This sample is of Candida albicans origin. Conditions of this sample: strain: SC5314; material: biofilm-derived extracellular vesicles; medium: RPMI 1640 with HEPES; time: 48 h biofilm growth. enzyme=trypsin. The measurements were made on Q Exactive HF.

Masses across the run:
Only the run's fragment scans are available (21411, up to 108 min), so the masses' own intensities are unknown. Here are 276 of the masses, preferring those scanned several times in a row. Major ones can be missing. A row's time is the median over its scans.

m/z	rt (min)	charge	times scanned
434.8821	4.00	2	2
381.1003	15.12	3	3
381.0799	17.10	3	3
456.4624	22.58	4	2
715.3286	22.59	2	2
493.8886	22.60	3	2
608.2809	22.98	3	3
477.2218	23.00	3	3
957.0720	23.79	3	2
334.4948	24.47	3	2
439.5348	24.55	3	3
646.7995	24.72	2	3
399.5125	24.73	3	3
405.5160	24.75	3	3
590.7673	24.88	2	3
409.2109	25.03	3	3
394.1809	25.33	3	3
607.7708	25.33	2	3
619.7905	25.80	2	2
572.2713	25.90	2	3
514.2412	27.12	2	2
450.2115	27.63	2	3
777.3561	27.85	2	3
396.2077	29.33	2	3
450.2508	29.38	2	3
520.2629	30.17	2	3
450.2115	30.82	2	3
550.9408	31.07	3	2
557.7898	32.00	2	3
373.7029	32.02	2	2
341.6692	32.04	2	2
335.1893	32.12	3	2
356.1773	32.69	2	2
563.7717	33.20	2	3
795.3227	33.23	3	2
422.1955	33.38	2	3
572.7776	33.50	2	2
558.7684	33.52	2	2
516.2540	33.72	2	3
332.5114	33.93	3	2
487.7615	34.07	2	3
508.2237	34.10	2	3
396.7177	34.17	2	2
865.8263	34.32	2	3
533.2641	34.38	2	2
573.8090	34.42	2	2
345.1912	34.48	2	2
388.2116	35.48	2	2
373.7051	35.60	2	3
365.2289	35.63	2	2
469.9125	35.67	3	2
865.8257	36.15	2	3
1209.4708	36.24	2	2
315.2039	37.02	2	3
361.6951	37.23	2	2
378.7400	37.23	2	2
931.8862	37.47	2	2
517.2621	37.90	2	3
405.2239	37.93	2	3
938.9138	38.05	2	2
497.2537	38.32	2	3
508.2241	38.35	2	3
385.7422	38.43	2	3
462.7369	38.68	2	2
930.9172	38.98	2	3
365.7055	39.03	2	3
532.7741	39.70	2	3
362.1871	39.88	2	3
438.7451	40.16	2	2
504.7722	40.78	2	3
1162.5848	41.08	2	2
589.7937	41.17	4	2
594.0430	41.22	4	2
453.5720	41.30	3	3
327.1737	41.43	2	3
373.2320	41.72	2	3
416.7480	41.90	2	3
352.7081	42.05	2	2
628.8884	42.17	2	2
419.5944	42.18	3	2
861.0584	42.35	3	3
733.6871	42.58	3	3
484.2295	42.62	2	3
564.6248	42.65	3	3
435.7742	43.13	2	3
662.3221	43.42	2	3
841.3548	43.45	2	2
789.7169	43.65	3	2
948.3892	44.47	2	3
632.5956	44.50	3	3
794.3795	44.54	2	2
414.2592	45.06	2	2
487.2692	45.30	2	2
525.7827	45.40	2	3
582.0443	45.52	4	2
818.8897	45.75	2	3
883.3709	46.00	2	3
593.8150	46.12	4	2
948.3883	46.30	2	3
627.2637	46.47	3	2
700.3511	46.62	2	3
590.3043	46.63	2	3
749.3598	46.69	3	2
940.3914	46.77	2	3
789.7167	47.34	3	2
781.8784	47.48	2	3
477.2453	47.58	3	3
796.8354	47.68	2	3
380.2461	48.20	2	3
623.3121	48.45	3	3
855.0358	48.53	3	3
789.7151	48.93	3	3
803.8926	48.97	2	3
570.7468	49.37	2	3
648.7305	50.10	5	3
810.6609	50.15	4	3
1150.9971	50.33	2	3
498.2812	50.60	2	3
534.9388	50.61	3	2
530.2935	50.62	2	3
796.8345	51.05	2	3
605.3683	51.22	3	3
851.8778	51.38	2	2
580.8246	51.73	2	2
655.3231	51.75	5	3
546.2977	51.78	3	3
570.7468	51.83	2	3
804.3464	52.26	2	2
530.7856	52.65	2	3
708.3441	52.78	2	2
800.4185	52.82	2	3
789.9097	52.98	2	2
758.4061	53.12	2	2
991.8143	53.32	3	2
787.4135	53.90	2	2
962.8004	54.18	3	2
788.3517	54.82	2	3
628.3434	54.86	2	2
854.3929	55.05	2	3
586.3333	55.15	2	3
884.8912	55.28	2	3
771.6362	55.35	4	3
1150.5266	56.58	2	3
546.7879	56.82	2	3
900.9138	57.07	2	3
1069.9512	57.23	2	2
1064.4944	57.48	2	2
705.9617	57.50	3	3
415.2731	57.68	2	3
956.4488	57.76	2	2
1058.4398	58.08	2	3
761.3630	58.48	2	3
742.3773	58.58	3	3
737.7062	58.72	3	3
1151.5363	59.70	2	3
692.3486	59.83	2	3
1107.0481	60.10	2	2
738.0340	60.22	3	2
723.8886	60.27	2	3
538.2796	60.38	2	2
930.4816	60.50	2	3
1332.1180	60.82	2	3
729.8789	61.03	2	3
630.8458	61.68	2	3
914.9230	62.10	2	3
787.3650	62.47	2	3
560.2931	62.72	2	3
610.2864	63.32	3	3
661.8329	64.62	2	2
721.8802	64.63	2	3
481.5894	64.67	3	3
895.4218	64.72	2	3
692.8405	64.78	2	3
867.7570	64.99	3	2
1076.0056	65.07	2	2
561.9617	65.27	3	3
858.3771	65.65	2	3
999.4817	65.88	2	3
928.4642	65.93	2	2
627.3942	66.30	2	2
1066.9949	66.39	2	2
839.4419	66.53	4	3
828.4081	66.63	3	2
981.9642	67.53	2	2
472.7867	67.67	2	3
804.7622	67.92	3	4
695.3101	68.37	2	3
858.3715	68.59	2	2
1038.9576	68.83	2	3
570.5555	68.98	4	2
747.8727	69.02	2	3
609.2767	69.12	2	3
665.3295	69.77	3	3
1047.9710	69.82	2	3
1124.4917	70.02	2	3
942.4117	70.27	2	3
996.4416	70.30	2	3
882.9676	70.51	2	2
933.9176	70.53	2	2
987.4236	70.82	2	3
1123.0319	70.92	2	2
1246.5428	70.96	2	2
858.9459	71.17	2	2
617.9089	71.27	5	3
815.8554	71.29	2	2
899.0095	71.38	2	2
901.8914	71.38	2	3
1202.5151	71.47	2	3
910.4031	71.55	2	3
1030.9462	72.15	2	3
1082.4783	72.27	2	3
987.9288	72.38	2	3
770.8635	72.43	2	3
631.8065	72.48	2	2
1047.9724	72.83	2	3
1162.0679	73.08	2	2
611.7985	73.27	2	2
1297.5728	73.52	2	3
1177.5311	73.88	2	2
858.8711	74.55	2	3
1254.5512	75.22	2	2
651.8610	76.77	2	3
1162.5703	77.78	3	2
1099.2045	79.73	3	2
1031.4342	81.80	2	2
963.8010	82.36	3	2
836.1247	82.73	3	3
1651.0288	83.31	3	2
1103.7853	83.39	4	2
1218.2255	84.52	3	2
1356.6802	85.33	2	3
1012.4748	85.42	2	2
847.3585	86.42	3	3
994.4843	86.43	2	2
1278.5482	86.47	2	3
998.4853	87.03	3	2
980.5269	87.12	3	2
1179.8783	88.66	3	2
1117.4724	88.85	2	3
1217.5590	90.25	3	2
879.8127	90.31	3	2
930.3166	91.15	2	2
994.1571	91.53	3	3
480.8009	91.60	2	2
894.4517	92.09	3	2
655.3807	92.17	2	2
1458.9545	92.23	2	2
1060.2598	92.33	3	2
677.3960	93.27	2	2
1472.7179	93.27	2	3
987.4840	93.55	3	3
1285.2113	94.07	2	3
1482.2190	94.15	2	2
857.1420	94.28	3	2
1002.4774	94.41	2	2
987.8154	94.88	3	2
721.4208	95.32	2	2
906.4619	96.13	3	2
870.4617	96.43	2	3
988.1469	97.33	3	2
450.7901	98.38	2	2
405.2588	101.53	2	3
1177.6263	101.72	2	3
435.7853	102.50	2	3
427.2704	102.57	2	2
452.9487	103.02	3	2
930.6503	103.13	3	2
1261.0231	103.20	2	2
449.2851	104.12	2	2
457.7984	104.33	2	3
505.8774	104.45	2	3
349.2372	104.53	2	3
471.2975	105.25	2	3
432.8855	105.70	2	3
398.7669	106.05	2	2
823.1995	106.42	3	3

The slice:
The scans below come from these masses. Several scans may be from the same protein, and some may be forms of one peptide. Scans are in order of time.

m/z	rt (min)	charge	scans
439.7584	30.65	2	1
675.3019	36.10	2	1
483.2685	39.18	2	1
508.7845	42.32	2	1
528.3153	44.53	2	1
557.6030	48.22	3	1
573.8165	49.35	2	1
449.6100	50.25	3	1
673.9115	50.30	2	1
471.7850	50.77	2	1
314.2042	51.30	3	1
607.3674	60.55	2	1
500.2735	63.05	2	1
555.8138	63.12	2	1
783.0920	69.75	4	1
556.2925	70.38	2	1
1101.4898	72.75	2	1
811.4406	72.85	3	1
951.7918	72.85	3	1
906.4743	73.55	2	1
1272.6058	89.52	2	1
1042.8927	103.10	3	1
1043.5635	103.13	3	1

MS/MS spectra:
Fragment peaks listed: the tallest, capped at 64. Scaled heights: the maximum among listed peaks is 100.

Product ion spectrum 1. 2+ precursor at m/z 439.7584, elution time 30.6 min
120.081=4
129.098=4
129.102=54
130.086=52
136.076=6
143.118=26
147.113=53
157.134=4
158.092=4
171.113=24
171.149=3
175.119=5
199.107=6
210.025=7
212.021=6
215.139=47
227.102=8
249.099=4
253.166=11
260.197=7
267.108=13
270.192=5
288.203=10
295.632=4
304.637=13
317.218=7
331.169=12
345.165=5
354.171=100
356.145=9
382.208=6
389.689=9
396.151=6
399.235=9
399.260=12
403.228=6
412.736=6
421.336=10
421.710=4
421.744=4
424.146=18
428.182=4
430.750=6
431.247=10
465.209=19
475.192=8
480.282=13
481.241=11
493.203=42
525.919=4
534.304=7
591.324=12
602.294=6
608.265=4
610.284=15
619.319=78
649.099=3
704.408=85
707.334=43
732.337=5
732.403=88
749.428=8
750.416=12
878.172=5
Peak labels:
- y1, 147.113
- y2, 260.197
- y3, 317.218
- y4, 480.282
- b2, 270.192
- b3, 399.235
- b5, 619.319
- b6, 732.403
- y1-H2O, 129.102
- y1-NH3, 130.086
- b2-NH3, 253.166
- b3-NH3, 382.208
- b5-NH3, 602.294
- a5, 591.324
- a6, 704.408
- p-H2O++, 430.750
- p-NH3++, 431.247
- imm. Y, 136.076
Peptide candidates:
1. LREYGLK, likely
Source protein: Cysteine proteinase 1, mitochondrial (LAP3, Q5A6L5), if the peptide is right

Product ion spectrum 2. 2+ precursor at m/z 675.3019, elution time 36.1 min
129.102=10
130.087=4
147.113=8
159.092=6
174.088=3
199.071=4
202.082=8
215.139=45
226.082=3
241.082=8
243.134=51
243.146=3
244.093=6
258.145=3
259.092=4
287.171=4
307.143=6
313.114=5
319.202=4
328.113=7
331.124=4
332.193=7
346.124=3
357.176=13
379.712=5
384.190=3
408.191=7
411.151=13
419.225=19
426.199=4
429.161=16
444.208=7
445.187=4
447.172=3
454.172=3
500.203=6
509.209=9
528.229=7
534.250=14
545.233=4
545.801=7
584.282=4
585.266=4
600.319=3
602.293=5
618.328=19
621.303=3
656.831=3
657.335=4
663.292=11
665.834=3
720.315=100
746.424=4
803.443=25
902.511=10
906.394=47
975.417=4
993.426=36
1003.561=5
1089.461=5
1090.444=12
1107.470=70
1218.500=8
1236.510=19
Peak labels:
- y1, 147.113
- y3, 332.193
- y4, 419.225
- y5, 534.250
- y6, 663.292
- y7, 720.315
- y8, 906.394
- y9, 993.426
- y10, 1107.470
- y11, 1236.510
- b2, 243.134
- b3, 357.176
- b4, 444.208
- y1-H2O, 129.102
- y1-NH3, 130.087
- y2-NH3, 258.145
- y8-NH3++, 445.187
- y9-H2O, 975.417
- y10-H2O, 1089.461
- y10-NH3, 1090.444
- y10-H2O++, 545.233
- y11-H2O, 1218.500
- b4-H2O, 426.199
- a2, 215.139
- int(NS-CO), 174.088
- int(NS), 202.082
- int(EN-H2O), 226.082
- int(EN), 244.093
- int(ENS-H2O), 313.114
- int(ENS), 331.124
- imm. W, 159.092
Peptide candidates:
1. IENSWGEDSGQK, confident
Source protein: Cysteine proteinase 1, mitochondrial (LAP3, Q5A6L5)

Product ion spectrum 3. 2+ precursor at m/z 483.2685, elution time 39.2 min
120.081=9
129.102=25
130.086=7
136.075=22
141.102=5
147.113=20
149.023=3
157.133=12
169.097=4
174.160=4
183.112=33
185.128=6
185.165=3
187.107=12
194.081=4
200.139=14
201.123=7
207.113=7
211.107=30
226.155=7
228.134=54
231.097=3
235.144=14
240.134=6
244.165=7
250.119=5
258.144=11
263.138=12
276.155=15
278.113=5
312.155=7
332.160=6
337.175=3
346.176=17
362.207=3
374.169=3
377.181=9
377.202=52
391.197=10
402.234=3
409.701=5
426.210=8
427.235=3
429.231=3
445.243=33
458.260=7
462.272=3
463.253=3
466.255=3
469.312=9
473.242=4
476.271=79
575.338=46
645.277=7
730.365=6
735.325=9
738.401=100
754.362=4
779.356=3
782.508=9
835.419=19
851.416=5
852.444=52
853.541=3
Peak labels:
- y1, 147.113
- y2, 276.155
- y3, 377.202
- y4, 476.271
- y5, 575.338
- y6, 738.401
- y7, 852.444
- b2, 228.134
- b3, 391.197
- y1-H2O, 129.102
- y1-NH3, 130.086
- y2-H2O, 258.144
- y4-H2O, 458.260
- y7-NH3, 835.419
- b2-NH3, 211.107
- b3-NH3, 374.169
- b4-NH3, 473.242
- a2, 200.139
- int(VT-H2O), 183.112
- int(VT), 201.123
- int(TE), 231.097
- int(YV-CO), 235.144
- int(NY-CO), 250.119
- int(YV), 263.138
- int(NY), 278.113
- int(YVV), 362.207
- int(NYV), 377.181
- int(VVTE), 429.231
- int(YVVT), 463.253
- imm. Y, 136.075
Peptide candidates:
1. LNYVVTEK, confident
Source protein: Cysteine proteinase 1, mitochondrial (LAP3, Q5A6L5)

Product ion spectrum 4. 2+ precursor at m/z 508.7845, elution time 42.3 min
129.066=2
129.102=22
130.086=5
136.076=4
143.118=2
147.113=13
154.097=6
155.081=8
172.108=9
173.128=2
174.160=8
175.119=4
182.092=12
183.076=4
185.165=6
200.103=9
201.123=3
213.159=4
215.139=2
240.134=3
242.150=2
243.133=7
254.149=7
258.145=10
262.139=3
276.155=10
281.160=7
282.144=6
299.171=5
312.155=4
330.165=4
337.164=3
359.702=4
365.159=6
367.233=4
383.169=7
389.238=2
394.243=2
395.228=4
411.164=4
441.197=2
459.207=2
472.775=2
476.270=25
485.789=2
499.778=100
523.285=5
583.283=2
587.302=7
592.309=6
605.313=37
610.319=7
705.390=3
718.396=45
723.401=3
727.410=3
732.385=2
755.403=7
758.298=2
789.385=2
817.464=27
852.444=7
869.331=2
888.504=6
Peak labels:
- y1, 147.113
- y2, 276.155
- y3, 389.238
- y4, 476.270
- y5, 605.313
- y6, 718.396
- y6++, 359.702
- y7, 817.464
- y8, 888.504
- b2, 200.103
- b3, 299.171
- y1-H2O, 129.102
- y1-NH3, 130.086
- y2-H2O, 258.145
- y5-H2O, 587.302
- b2-H2O, 182.092
- b2-NH3, 183.076
- b3-H2O, 281.160
- b3-NH3, 282.144
- b4-H2O, 394.243
- b4-NH3, 395.228
- b5-H2O, 523.285
- b6-H2O, 610.319
- b7-H2O, 723.401
- b8-H2O, 852.444
- a2, 172.108
- p-H2O++, 499.778
- int(SI-CO), 173.128
- int(VL-CO), 185.165
- int(SI), 201.123
- int(VL), 213.159
- int(LE-CO), 215.139
- int(LE), 243.133
- int(LES-H2O), 312.155
- int(LES), 330.165
- int(ESIE), 459.207
Peptide candidates:
1. QAVLESIEK, confident
Source protein: Phosphotransferase (GLK1, Q59TZ8)

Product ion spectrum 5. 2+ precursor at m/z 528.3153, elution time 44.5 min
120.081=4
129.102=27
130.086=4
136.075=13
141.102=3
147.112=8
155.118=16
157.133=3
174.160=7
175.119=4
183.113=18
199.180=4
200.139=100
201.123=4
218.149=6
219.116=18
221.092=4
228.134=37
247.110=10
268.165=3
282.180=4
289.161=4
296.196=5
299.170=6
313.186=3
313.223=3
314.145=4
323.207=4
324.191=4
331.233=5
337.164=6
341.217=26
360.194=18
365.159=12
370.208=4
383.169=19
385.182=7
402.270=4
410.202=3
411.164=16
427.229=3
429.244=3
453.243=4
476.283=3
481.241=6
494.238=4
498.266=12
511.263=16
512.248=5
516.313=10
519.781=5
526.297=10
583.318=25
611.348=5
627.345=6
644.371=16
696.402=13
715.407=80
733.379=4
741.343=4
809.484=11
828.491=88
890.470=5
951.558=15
Peak labels:
- y1, 147.112
- y2, 218.149
- y3, 331.233
- y4, 402.270
- y5, 516.313
- y6, 644.371
- y7, 715.407
- y8, 828.491
- b2, 228.134
- b3, 341.217
- y1-H2O, 129.102
- y1-NH3, 130.086
- y2-NH3, 201.123
- y6-NH3, 627.345
- b3-H2O, 323.207
- b3-NH3, 324.191
- a2, 200.139
- a3, 313.223
- int(NAL), 299.170
- int(LAQ), 313.186
- int(AQN), 314.145
- int(NALA), 370.208
- int(AQNA), 385.182
- int(LAQN), 427.229
Peptide candidates:
1. NLLAQNALAK, confident
Source protein: Cysteine proteinase 1, mitochondrial (LAP3, Q5A6L5)

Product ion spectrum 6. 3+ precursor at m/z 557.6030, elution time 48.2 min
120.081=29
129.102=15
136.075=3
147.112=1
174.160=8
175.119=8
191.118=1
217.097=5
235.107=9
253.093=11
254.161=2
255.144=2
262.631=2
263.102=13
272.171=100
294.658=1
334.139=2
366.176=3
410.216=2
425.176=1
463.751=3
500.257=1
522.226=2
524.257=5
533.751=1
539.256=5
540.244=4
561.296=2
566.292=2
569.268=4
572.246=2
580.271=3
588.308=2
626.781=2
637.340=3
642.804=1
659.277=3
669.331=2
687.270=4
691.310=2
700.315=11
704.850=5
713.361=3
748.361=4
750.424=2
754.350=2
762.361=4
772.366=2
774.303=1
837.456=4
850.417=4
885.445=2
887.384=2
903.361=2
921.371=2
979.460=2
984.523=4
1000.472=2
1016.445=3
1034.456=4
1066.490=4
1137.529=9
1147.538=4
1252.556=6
Peak labels:
- y1, 175.119
- y2, 272.171
- y4, 524.257
- y4++, 262.631
- y5, 637.340
- y6, 750.424
- y7, 837.456
- y8, 984.523
- y9++, 561.296
- y11++, 669.331
- y12++, 704.850
- y13++, 762.361
- b2, 263.102
- b3, 334.139
- b6, 687.270
- b8, 921.371
- b9, 1034.456
- b10, 1147.538
- b11++, 642.804
- b12++, 700.315
- y2-H2O, 254.161
- y2-NH3, 255.144
- b8-H2O, 903.361
- b9-H2O, 1016.445
- b12-H2O++, 691.310
- a2, 235.107
- a6, 659.277
- int(HD), 253.093
- int(IHD), 366.176
- int(ASEH), 425.176
- imm. F, 120.081
Peptide candidates:
1. FDASEHFSLIHDPR, confident
Source protein: Cysteine proteinase 1, mitochondrial (LAP3, Q5A6L5)

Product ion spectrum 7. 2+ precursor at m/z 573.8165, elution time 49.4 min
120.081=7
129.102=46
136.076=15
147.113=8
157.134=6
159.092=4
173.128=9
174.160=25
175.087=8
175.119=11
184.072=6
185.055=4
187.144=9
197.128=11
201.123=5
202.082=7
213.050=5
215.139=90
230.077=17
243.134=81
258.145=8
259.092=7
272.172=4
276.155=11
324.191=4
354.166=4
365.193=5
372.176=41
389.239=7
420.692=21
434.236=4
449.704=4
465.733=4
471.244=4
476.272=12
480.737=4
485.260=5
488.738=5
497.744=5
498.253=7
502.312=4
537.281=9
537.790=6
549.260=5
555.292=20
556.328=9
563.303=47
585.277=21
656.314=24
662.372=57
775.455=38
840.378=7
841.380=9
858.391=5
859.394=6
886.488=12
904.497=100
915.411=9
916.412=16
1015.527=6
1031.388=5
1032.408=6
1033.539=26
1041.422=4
Peak labels:
- y1, 147.113
- y2, 276.155
- y3, 389.239
- y4, 476.272
- y5, 563.303
- y6, 662.372
- y7, 775.455
- y8, 904.497
- y9, 1033.539
- b2, 243.134
- b3, 372.176
- b4, 485.260
- y1-H2O, 129.102
- y2-H2O, 258.145
- y8-H2O, 886.488
- y9-H2O, 1015.527
- b3-H2O, 354.166
- a2, 215.139
- int(SI-CO), 173.128
- int(SI), 201.123
- int(EE), 259.092
- int(EEIV), 471.244
Peptide candidates:
1. LEEIVSSIEK, confident
Source protein: Phosphotransferase (GLK1, Q59TZ8)

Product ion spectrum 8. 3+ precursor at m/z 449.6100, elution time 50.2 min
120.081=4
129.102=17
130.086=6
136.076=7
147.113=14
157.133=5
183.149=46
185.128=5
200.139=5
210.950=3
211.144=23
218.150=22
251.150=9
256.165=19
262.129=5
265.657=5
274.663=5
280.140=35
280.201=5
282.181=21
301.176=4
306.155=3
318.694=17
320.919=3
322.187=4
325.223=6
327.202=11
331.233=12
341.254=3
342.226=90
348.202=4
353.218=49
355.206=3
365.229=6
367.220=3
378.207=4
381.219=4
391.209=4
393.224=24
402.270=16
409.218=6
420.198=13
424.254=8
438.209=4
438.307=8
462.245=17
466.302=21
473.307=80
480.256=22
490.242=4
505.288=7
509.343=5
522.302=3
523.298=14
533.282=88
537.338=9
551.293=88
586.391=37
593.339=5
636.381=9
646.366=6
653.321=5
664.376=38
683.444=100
Peak labels:
- y1, 147.113
- y2, 218.150
- y3, 331.233
- y4, 402.270
- y5, 473.307
- y6, 586.391
- y7, 683.444
- y7++, 342.226
- b3, 280.140
- b4, 393.224
- b5, 480.256
- b6, 551.293
- b7, 664.376
- b8++, 381.219
- y1-H2O, 129.102
- y1-NH3, 130.086
- y2-H2O, 200.139
- b3-H2O, 262.129
- b5-H2O, 462.245
- b6-H2O, 533.282
- b7-H2O, 646.366
- a4, 365.229
- a6, 523.298
- a7, 636.381
- int(AI-CO), 157.133
- int(IP-CO), 183.149
- int(AI), 185.128
- int(IP), 211.144
- int(HL), 251.150
- int(IAA), 256.165
- int(AIP), 282.181
- int(AHL), 322.187
- int(AAIA), 327.202
- int(PIAA), 353.218
- int(AHLS), 409.218
- int(PIAAI), 466.302
- int(PIAAIA), 537.338
Peptide candidates:
1. AAHLSAIPIAAIAK, confident
Source protein: Phosphotransferase (GLK1, Q59TZ8)

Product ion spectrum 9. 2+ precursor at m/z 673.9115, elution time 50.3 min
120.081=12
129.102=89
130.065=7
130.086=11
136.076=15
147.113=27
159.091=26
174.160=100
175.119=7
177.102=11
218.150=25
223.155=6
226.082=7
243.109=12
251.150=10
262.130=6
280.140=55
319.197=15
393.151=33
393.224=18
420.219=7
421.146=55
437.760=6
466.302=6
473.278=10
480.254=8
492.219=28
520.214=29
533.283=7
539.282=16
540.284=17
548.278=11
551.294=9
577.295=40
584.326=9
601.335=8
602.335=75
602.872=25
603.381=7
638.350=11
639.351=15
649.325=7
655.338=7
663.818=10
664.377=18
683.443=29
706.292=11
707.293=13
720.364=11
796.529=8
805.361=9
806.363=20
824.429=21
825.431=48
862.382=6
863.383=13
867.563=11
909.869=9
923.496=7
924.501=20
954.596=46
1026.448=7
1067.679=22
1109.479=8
Same neutral mass as scan 8, at another charge and at about the same time. Recurring here: scan 8's b3, b4, b5, b6, b7, y1, y2 and y7.
Peak labels:
- y1, 147.113
- y2, 218.150
- y7, 683.443
- y8, 796.529
- y9, 867.563
- y10, 954.596
- y11, 1067.679
- y12++, 602.872
- b3, 280.140
- b4, 393.224
- b5, 480.254
- b6, 551.294
- b7, 664.377
- b9++, 437.760
- b10++, 473.278
- y1-H2O, 129.102
- y1-NH3, 130.086
- b3-H2O, 262.130
- b6-H2O, 533.283
- int(PIAAI), 466.302
Peptide candidates:
1. AAHLSAIPIAAIAK, confident
Source protein: Phosphotransferase (GLK1, Q59TZ8)

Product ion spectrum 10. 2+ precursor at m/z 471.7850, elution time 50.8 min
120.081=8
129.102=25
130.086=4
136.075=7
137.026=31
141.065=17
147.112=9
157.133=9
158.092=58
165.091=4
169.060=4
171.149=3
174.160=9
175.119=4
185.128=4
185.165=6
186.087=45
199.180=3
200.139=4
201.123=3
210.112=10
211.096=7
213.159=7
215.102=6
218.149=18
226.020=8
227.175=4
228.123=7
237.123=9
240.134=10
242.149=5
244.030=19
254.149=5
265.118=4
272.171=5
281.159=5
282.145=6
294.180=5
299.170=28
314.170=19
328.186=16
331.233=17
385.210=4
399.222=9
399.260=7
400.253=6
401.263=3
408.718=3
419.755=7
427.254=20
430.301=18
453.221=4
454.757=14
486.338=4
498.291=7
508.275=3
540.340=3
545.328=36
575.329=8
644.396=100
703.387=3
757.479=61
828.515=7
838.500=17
Peak labels:
- y1, 147.112
- y2, 218.149
- y3, 331.233
- y4, 430.301
- y5, 545.328
- y6, 644.396
- y7, 757.479
- y8, 828.515
- b2, 186.087
- b3, 299.170
- y1-H2O, 129.102
- y1-NH3, 130.086
- y2-H2O, 200.139
- y2-NH3, 201.123
- b2-NH3, 169.060
- b3-H2O, 281.159
- b3-NH3, 282.145
- a2, 158.092
- int(AI-CO), 157.133
- int(AI), 185.128
- int(IV-CO), 185.165
- int(IV), 213.159
- int(VD), 215.102
- int(VDV), 314.170
- int(IVD), 328.186
- int(AIVD), 399.222
- int(IVDV), 427.254
Peptide candidates:
1. NAIVDVIAK, confident
Source protein: Cysteine proteinase 1, mitochondrial (LAP3, Q5A6L5)

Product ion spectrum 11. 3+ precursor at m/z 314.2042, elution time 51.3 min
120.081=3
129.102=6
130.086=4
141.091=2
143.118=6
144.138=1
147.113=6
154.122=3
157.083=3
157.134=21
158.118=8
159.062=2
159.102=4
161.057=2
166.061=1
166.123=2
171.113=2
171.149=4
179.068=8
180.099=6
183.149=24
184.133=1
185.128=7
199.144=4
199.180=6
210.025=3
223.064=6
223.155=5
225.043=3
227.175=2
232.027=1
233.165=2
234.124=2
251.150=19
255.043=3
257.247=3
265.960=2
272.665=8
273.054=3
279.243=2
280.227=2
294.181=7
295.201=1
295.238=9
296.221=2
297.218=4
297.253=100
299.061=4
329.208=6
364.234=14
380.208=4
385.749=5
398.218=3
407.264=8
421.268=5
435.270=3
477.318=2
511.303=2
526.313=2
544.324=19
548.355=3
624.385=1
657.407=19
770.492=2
Peak labels:
- y1, 147.113
- y2, 294.181
- y3, 407.264
- y4, 544.324
- y4++, 272.665
- y5, 657.407
- y5++, 329.208
- y6, 770.492
- y6++, 385.749
- y7++, 421.268
- b2, 171.113
- y1-H2O, 129.102
- y1-NH3, 130.086
- y4-H2O, 526.313
- a2, 143.118
- int(LIH), 364.234
- int(HLF), 398.218
- int(ALIH), 435.270
- int(LIHL), 477.318
- int(IHLF), 511.303
- imm. F, 120.081
Peptide candidates:
1. VALIHLFK, confident
Source protein: Phosphotransferase (GLK1, Q59TZ8)

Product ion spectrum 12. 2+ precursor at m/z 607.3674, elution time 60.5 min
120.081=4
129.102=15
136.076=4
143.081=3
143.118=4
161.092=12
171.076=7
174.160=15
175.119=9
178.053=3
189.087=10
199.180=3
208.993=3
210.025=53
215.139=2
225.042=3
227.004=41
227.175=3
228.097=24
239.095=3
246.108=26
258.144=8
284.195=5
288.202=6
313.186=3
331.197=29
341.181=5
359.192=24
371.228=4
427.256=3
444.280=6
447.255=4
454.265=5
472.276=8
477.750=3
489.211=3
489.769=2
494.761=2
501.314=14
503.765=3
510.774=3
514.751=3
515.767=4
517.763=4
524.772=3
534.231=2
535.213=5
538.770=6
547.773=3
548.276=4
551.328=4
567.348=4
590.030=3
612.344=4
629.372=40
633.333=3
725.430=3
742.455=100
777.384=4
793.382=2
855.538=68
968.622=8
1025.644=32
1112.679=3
Peak labels:
- y1, 175.119
- y2, 288.202
- y4, 501.314
- y5, 629.372
- y6, 742.455
- y7, 855.538
- y8, 968.622
- y9, 1025.644
- y10, 1112.679
- b2, 189.087
- b3, 246.108
- b4, 359.192
- b5, 472.276
- y5-NH3, 612.344
- y6-NH3, 725.430
- b2-H2O, 171.076
- b3-H2O, 228.097
- b4-H2O, 341.181
- b5-H2O, 454.265
- b6-H2O, 567.348
- a2, 161.092
- a4, 331.197
- a5, 444.280
- int(LI-CO), 199.180
- int(LI), 227.175
- int(SGL), 258.144
- int(GLI), 284.195
- int(SGLI), 371.228
Peptide candidates:
1. TSGLILQNVLR, confident
Source protein: Phosphotransferase (GLK1, Q59TZ8)

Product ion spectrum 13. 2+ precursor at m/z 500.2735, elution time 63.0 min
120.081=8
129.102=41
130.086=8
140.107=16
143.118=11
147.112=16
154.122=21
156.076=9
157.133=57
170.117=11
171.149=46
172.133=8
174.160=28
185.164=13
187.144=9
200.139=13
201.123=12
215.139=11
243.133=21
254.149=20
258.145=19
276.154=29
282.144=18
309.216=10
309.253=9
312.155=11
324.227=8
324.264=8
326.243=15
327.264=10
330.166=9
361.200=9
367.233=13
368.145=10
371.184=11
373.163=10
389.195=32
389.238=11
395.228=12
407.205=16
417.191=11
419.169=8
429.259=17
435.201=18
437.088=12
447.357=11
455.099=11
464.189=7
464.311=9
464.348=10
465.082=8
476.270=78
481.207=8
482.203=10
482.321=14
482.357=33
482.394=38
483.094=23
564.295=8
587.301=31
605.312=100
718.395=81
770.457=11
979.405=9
Against scan 4, this peptide measures about 17.02 Da lighter. Recurring here: that scan's y1, y2, y3, y4, y5 and y6. Moved by the same mass: that scan's b3 to 282.144.
Peak labels:
- y1, 147.112
- y2, 276.154
- y3, 389.238
- y4, 476.270
- y5, 605.312
- y6, 718.395
- b3, 282.144
- b4, 395.228
- y1-H2O, 129.102
- y1-NH3, 130.086
- y2-H2O, 258.145
- y5-H2O, 587.301
- a3, 254.149
- a4, 367.233
- int(LES-H2O), 312.155
- int(LES), 330.166
Peptide candidates:
1. (-17.03)-QAVLESIEK, confident
Source protein: Phosphotransferase (GLK1, Q59TZ8)

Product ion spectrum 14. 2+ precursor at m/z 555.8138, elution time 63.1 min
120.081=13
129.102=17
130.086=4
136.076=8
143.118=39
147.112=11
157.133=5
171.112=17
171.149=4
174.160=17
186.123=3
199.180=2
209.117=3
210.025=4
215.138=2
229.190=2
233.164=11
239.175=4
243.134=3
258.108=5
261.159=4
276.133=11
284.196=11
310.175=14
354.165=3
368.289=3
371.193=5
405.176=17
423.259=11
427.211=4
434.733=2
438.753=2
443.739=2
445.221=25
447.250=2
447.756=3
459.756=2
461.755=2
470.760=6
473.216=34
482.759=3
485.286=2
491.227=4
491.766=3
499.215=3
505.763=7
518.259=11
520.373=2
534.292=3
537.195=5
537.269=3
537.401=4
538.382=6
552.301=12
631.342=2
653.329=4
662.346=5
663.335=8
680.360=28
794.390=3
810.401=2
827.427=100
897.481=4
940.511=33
Peak labels:
- y1, 147.112
- y2, 310.175
- y3, 423.259
- y4, 552.301
- y5, 680.360
- y6, 827.427
- y7, 940.511
- y7++, 470.760
- b2, 171.112
- b3, 284.196
- y1-H2O, 129.102
- y1-NH3, 130.086
- y4-H2O, 534.292
- y5-H2O, 662.346
- y5-NH3, 663.335
- y6-NH3, 810.401
- y7-H2O++, 461.755
- a2, 143.118
- int(EL-CO), 215.138
- int(IF-CO), 233.164
- int(EL), 243.134
- int(QE), 258.108
- int(IF), 261.159
- int(FQ), 276.133
- int(QEL), 371.193
- int(FQE), 405.176
- int(IFQE), 518.259
- imm. F, 120.081
- imm. Y, 136.076
Peptide candidates:
1. GLIFQELYK, confident
Source protein: Phosphotransferase (GLK1, Q59TZ8)

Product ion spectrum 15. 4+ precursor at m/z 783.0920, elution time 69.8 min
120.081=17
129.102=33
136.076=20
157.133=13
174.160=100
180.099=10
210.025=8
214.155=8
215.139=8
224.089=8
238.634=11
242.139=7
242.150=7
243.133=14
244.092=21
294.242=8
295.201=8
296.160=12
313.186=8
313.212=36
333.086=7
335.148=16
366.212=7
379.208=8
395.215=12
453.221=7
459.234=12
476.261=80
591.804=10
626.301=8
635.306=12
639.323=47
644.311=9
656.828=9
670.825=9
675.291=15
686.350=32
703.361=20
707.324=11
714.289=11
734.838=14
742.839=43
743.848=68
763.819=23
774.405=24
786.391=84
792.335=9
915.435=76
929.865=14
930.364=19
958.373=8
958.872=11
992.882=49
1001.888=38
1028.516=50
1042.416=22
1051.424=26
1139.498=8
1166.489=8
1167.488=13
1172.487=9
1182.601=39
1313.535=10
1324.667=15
Peak labels:
- y3, 379.208
- y4, 476.261
- y4++, 238.634
- y5, 639.323
- y6, 786.391
- y7, 915.435
- y8, 1028.516
- b2, 244.092
- b11++, 714.289
- b12++, 763.819
- b13++, 792.335
- b15++, 929.865
- b16++, 958.373
- b17++, 1001.888
- b18++, 1051.424
- b20++, 1172.487
- y4-NH3, 459.234
- b17-H2O++, 992.882
- b18-H2O++, 1042.416
- int(IE-CO), 215.139
- int(IE), 243.133
- int(GC(+57.02)D), 333.086
- imm. F, 120.081
- imm. Y, 136.076
- b15++ M+1, 930.364
- b16++ M+1, 958.872
Peptide candidates:
1. DQYKDDDRDFEVGC(+57.02)DGSVIEFYPGFR, confident
Source protein: Phosphotransferase (GLK1, Q59TZ8)

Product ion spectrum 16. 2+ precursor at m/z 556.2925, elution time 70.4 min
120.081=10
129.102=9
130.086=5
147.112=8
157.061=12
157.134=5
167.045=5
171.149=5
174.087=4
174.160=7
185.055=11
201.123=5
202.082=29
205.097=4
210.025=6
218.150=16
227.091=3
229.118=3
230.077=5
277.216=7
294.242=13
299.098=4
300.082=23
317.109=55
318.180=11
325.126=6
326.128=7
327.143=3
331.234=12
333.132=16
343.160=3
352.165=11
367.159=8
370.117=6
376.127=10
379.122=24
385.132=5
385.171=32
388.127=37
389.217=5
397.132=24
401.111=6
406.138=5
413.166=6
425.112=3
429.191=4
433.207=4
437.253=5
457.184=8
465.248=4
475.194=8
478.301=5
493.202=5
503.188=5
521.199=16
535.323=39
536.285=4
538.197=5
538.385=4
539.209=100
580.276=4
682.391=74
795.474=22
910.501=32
Peak labels:
- y1, 147.112
- y2, 218.150
- y3, 331.234
- y4, 478.301
- y5, 535.323
- y6, 682.391
- y7, 795.474
- y8, 910.501
- b2, 202.082
- b3, 317.109
- y1-H2O, 129.102
- y1-NH3, 130.086
- y2-NH3, 201.123
- b2-NH3, 185.055
- b3-H2O, 299.098
- b3-NH3, 300.082
- b4-NH3, 413.166
- a2, 174.087
- int(FG), 205.097
- int(DL), 229.118
- int(ND), 230.077
- int(LFG), 318.180
- int(NDL), 343.160
- int(FGF), 352.165
- int(GFLA), 389.217
- int(DLFG), 433.207
- int(LFGF), 465.248
- imm. F, 120.081
Peptide candidates:
1. SNDLFGFLAK, confident
Source protein: Phosphotransferase (GLK1, Q59TZ8)

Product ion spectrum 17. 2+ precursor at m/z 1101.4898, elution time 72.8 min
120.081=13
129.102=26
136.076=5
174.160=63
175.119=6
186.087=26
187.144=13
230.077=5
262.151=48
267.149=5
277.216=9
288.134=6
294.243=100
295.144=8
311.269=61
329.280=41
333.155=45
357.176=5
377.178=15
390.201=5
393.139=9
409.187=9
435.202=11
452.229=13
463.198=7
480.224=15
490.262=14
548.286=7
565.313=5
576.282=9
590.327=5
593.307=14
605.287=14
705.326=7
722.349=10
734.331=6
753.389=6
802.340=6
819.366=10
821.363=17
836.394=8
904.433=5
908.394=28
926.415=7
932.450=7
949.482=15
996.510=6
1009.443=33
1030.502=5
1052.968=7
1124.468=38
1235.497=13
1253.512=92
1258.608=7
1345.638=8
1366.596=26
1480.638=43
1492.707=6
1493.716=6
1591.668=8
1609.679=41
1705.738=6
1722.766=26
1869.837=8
Peak labels:
- y1, 175.119
- y2, 262.151
- y3, 377.178
- y4, 490.262
- y5, 605.287
- y6, 734.331
- y7, 821.363
- y8, 908.394
- y9, 1009.443
- y10, 1124.468
- y11, 1253.512
- y12, 1366.596
- y13, 1480.638
- y14, 1609.679
- y15, 1722.766
- y16, 1869.837
- b2, 186.087
- b3, 333.155
- b4, 480.224
- b5, 593.307
- b6, 722.349
- b7, 836.394
- b8, 949.482
- y11-H2O, 1235.497
- y14-H2O, 1591.668
- y15-NH3, 1705.738
- y16-H2O++, 926.415
- b4-NH3, 463.198
- b5-NH3, 576.282
- b6-NH3, 705.326
- b7-NH3, 819.366
- b8-NH3, 932.450
- a4, 452.229
- a5, 565.313
- int(FF-CO), 267.149
- int(FF), 295.144
- int(LEN), 357.176
- int(FLE), 390.201
- int(NFF), 409.187
- imm. F, 120.081
Peptide candidates:
1. ANFFLENIEDTSSEDLDSR, probable
Source protein: Cysteine proteinase 1, mitochondrial (LAP3, Q5A6L5)

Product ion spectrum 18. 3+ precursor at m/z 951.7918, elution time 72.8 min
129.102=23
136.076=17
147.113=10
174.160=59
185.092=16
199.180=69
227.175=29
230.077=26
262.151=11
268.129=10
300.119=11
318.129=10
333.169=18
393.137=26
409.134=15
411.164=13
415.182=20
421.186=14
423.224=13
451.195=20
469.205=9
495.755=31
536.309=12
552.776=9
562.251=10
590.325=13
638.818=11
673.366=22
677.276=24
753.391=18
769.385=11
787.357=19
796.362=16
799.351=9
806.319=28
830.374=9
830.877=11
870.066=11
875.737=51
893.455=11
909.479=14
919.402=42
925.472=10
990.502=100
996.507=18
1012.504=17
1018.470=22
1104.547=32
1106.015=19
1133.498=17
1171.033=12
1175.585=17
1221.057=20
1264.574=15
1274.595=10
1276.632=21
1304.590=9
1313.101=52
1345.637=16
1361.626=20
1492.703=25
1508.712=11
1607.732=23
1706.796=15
Peak labels:
- y1, 147.113
- y3, 423.224
- y4, 536.309
- y5, 673.366
- y7, 893.455
- y8, 990.502
- y8++, 495.755
- y9, 1104.547
- y9++, 552.776
- y10, 1175.585
- y11, 1276.632
- y11++, 638.818
- y13, 1492.703
- y14, 1607.732
- y15, 1706.796
- y19++, 1106.015
- y21++, 1221.057
- y22++, 1264.574
- y23++, 1313.101
- y23+++, 875.737
- b2, 227.175
- y1-H2O, 129.102
- y23-NH3++, 1304.590
- a2, 199.180
- int(PS), 185.092
- int(STE-H2O), 300.119
- int(STE), 318.129
- int(PSTE), 415.182
- int(PSTEF), 562.251
- int(PSTEFD), 677.276
- imm. Y, 136.076
Peptide candidates:
1. ILPSTEFDEIVDSETANPGYHLFEK picked at isotope +2, confident
Source protein: Phosphotransferase (GLK1, Q59TZ8)

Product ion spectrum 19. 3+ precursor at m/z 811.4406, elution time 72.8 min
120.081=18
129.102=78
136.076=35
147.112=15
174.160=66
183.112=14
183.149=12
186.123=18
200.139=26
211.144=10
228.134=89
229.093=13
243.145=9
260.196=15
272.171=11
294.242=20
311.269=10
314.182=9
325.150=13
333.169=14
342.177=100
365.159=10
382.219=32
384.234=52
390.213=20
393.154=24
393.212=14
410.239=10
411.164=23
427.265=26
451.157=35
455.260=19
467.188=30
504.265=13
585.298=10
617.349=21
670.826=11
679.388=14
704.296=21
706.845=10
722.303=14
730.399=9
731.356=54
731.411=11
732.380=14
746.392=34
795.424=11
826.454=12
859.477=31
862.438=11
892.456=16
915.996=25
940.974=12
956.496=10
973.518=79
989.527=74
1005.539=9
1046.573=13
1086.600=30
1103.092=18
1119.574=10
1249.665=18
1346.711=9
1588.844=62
Peak labels:
- y1, 147.112
- y2, 260.196
- y4, 504.265
- y5, 617.349
- y6, 746.392
- y7, 859.477
- y8, 973.518
- y9, 1086.600
- y10, 1249.665
- y13, 1588.844
- y16++, 915.996
- y17++, 989.527
- y19++, 1103.092
- b2, 228.134
- b3, 342.177
- b4, 455.260
- b12, 1346.711
- b13++, 730.399
- y1-H2O, 129.102
- y8-NH3, 956.496
- b3-NH3, 325.150
- b5-NH3, 585.298
- b8-H2O, 826.454
- a2, 200.139
- a3, 314.182
- a4, 427.265
- int(PI-CO), 183.149
- int(GK), 186.123
- int(PI), 211.144
- int(NN), 229.093
- int(GGK), 243.145
- int(FGGK), 390.213
- imm. F, 120.081
- imm. Y, 136.076
Peptide candidates:
1. LNNIFGGKPIEYINLEIDEIK, confident
Source protein: Cysteine proteinase 1, mitochondrial (LAP3, Q5A6L5)

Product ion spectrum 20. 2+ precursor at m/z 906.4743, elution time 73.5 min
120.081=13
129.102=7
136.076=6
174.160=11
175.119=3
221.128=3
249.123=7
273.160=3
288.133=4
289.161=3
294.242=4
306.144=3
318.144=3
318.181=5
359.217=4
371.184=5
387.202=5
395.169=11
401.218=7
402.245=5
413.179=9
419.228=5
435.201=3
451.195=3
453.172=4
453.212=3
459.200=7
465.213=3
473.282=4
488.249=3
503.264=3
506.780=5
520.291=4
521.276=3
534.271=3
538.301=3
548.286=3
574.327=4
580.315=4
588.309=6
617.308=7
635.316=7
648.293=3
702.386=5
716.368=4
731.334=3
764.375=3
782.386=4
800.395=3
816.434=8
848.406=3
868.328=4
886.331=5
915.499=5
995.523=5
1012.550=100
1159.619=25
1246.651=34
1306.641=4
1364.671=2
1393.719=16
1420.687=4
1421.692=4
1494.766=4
Peak labels:
- y1, 175.119
- y2, 289.161
- y3, 402.245
- y4, 473.282
- y5, 574.327
- y6, 702.386
- y7, 816.434
- y8, 915.499
- y9, 1012.550
- y9++, 506.780
- y10, 1159.619
- y10++, 580.315
- y11, 1246.651
- y12, 1393.719
- y13, 1494.766
- b3, 318.181
- b4, 419.228
- b7, 800.395
- y9-NH3, 995.523
- b4-H2O, 401.218
- b5-H2O, 548.286
- b6-H2O, 635.316
- b7-H2O, 782.386
- int(FT-CO), 221.128
- int(FT), 249.123
- int(GFT-H2O), 288.133
- int(GFT), 306.144
- int(GFTF), 453.212
- imm. F, 120.081
Peptide candidates:
1. LGFTFSFPVNQTALNR, confident
Source protein: Phosphotransferase (GLK1, Q59TZ8)

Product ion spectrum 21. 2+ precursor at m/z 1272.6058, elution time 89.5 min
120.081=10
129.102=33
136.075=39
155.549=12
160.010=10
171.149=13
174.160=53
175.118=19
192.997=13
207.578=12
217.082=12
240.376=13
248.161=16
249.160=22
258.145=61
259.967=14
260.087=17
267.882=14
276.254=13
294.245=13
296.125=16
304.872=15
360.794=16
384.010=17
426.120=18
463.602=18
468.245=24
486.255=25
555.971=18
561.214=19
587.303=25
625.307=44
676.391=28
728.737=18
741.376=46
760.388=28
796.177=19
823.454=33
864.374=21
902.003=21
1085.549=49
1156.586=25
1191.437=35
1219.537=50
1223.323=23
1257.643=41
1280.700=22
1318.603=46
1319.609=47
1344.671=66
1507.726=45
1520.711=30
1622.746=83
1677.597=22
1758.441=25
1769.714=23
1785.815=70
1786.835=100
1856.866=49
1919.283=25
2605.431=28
Peak labels:
- y2, 248.161
- y6, 676.391
- y7, 823.454
- y9, 1085.549
- y10, 1156.586
- y11, 1257.643
- y12, 1344.671
- y13, 1507.726
- y14, 1622.746
- y15, 1785.815
- y16, 1856.866
- b3, 258.145
- b5, 486.255
- b6, 587.303
- y1-H2O, 129.102
- b5-H2O, 468.245
- b8-H2O, 741.376
- int(DT), 217.082
- imm. F, 120.081
- imm. Y, 136.075
Peptide candidates:
1. SGILDTTAYDYSTAFDFSLDITK, confident
Source protein: Cysteine proteinase 1, mitochondrial (LAP3, Q5A6L5)

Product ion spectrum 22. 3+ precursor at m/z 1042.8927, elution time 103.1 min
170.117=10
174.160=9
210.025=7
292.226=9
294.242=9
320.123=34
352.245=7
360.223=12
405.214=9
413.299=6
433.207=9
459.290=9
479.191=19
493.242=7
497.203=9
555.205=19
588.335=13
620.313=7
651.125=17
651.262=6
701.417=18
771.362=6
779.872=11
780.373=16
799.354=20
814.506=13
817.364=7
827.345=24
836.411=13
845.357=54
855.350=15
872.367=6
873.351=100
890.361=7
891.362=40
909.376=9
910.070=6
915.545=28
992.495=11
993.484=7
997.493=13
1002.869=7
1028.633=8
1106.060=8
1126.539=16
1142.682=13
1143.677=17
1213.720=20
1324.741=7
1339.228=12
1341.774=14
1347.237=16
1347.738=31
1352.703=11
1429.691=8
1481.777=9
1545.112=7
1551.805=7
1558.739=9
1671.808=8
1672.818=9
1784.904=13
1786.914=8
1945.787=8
Peak labels:
- y3, 360.223
- y4, 459.290
- y5, 588.335
- y6, 701.417
- y7, 814.506
- y8, 915.545
- y9, 1028.633
- y10, 1142.682
- y11, 1213.720
- y12, 1341.774
- y24++, 1347.237
- b3, 320.123
- b4, 433.207
- b13, 1429.691
- b14, 1558.739
- b14++, 779.872
- b15, 1671.808
- b15++, 836.411
- b16, 1784.904
- b18++, 992.495
- b20++, 1106.060
- y12-NH3, 1324.741
- b14-NH3++, 771.362
- b27-NH3++, 1481.777
- a4, 405.214
- b14++ M+1, 780.373
- y10 M+1, 1143.677
- y24++ M+1, 1347.738
- b15 M+1, 1672.818
Peptide candidates:
1. GFDIPDTVDRDVVELLQANLTILEVNVK picked at isotope +1, confident
Source protein: Phosphotransferase (GLK1, Q59TZ8)

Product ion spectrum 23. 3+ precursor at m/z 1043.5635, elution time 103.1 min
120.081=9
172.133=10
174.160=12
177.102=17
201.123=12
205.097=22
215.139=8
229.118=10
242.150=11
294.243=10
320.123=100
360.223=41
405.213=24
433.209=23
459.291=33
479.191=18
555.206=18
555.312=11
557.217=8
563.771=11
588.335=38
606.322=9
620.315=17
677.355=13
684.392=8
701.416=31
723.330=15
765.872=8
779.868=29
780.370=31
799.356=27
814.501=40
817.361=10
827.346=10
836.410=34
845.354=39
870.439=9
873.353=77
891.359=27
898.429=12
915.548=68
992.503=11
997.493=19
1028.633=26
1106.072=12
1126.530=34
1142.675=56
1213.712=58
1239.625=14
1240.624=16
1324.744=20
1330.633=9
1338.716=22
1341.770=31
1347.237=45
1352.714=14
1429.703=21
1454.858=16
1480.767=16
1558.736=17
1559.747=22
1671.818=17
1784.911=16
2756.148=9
Peak labels:
- y3, 360.223
- y4, 459.291
- y5, 588.335
- y6, 701.416
- y7, 814.501
- y8, 915.548
- y9, 1028.633
- y10, 1142.675
- y11, 1213.712
- y12, 1341.770
- y13, 1454.858
- y24++, 1347.237
- b2, 205.097
- b3, 320.123
- b4, 433.209
- b12, 1330.633
- b13, 1429.703
- b14, 1558.736
- b14++, 779.868
- b15, 1671.818
- b15++, 836.410
- b16, 1784.911
- b18++, 992.503
- b20++, 1106.072
- y6-NH3, 684.392
- y12-NH3, 1324.744
- y24-NH3++, 1338.716
- a2, 177.102
- a4, 405.213
- int(TV), 201.123
- int(LT), 215.139
- int(DI), 229.118
- int(LQ), 242.150
- imm. F, 120.081
- b14++ M+1, 780.370
- b14 M+1, 1559.747
Peptide candidates:
1. GFDIPDTVDRDVVELLQANLTILEVNVK picked at isotope +3, confident
Source protein: Phosphotransferase (GLK1, Q59TZ8)

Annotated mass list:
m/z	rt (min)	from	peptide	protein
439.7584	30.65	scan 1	LREYGLK (uncertain)	LAP3, if the peptide is right
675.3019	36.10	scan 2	IENSWGEDSGQK	LAP3
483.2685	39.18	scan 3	LNYVVTEK	LAP3
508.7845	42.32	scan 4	QAVLESIEK	GLK1
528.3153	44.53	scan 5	NLLAQNALAK	LAP3
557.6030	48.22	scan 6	FDASEHFSLIHDPR	LAP3
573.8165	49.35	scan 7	LEEIVSSIEK	GLK1
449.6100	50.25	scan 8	AAHLSAIPIAAIAK	GLK1
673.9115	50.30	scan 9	AAHLSAIPIAAIAK	GLK1
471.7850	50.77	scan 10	NAIVDVIAK	LAP3
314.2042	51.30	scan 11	VALIHLFK	GLK1
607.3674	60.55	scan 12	TSGLILQNVLR	GLK1
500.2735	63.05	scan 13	(-17.03)-QAVLESIEK	GLK1
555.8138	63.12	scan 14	GLIFQELYK	GLK1
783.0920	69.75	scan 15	DQYKDDDRDFEVGC(+57.02)DGSVIEFYPGFR	GLK1
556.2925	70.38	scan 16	SNDLFGFLAK	GLK1
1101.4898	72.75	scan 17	ANFFLENIEDTSSEDLDSR	LAP3
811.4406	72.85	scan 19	LNNIFGGKPIEYINLEIDEIK	LAP3
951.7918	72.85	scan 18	ILPSTEFDEIVDSETANPGYHLFEK picked at isotope +2	GLK1
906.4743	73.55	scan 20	LGFTFSFPVNQTALNR	GLK1
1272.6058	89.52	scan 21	SGILDTTAYDYSTAFDFSLDITK	LAP3
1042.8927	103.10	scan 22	GFDIPDTVDRDVVELLQANLTILEVNVK picked at isotope +1	GLK1
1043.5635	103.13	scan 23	GFDIPDTVDRDVVELLQANLTILEVNVK picked at isotope +3	GLK1

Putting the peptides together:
- Scans 2, 3, 5, 6, 10, 17, 19 and 21: 8 peptides of Cysteine proteinase 1, mitochondrial (LAP3, Q5A6L5). These scans cover residues 77-95, 171-189, 235-242, 320-333, 345-365, 392-414 and 448-459 of its 509 residues. Scan 1 may belong here too.
- Scans 4, 7, 8, 9, 11, 12, 13, 14, 15, 16, 18, 20, 22 and 23: 11 peptides of Phosphotransferase (GLK1, Q59TZ8). These scans cover residues 7-16, 111-120, 144-159, 168-195, 270-294, 307-314, 316-324, 358-368, 390-403 and 407-441 of its 472 residues.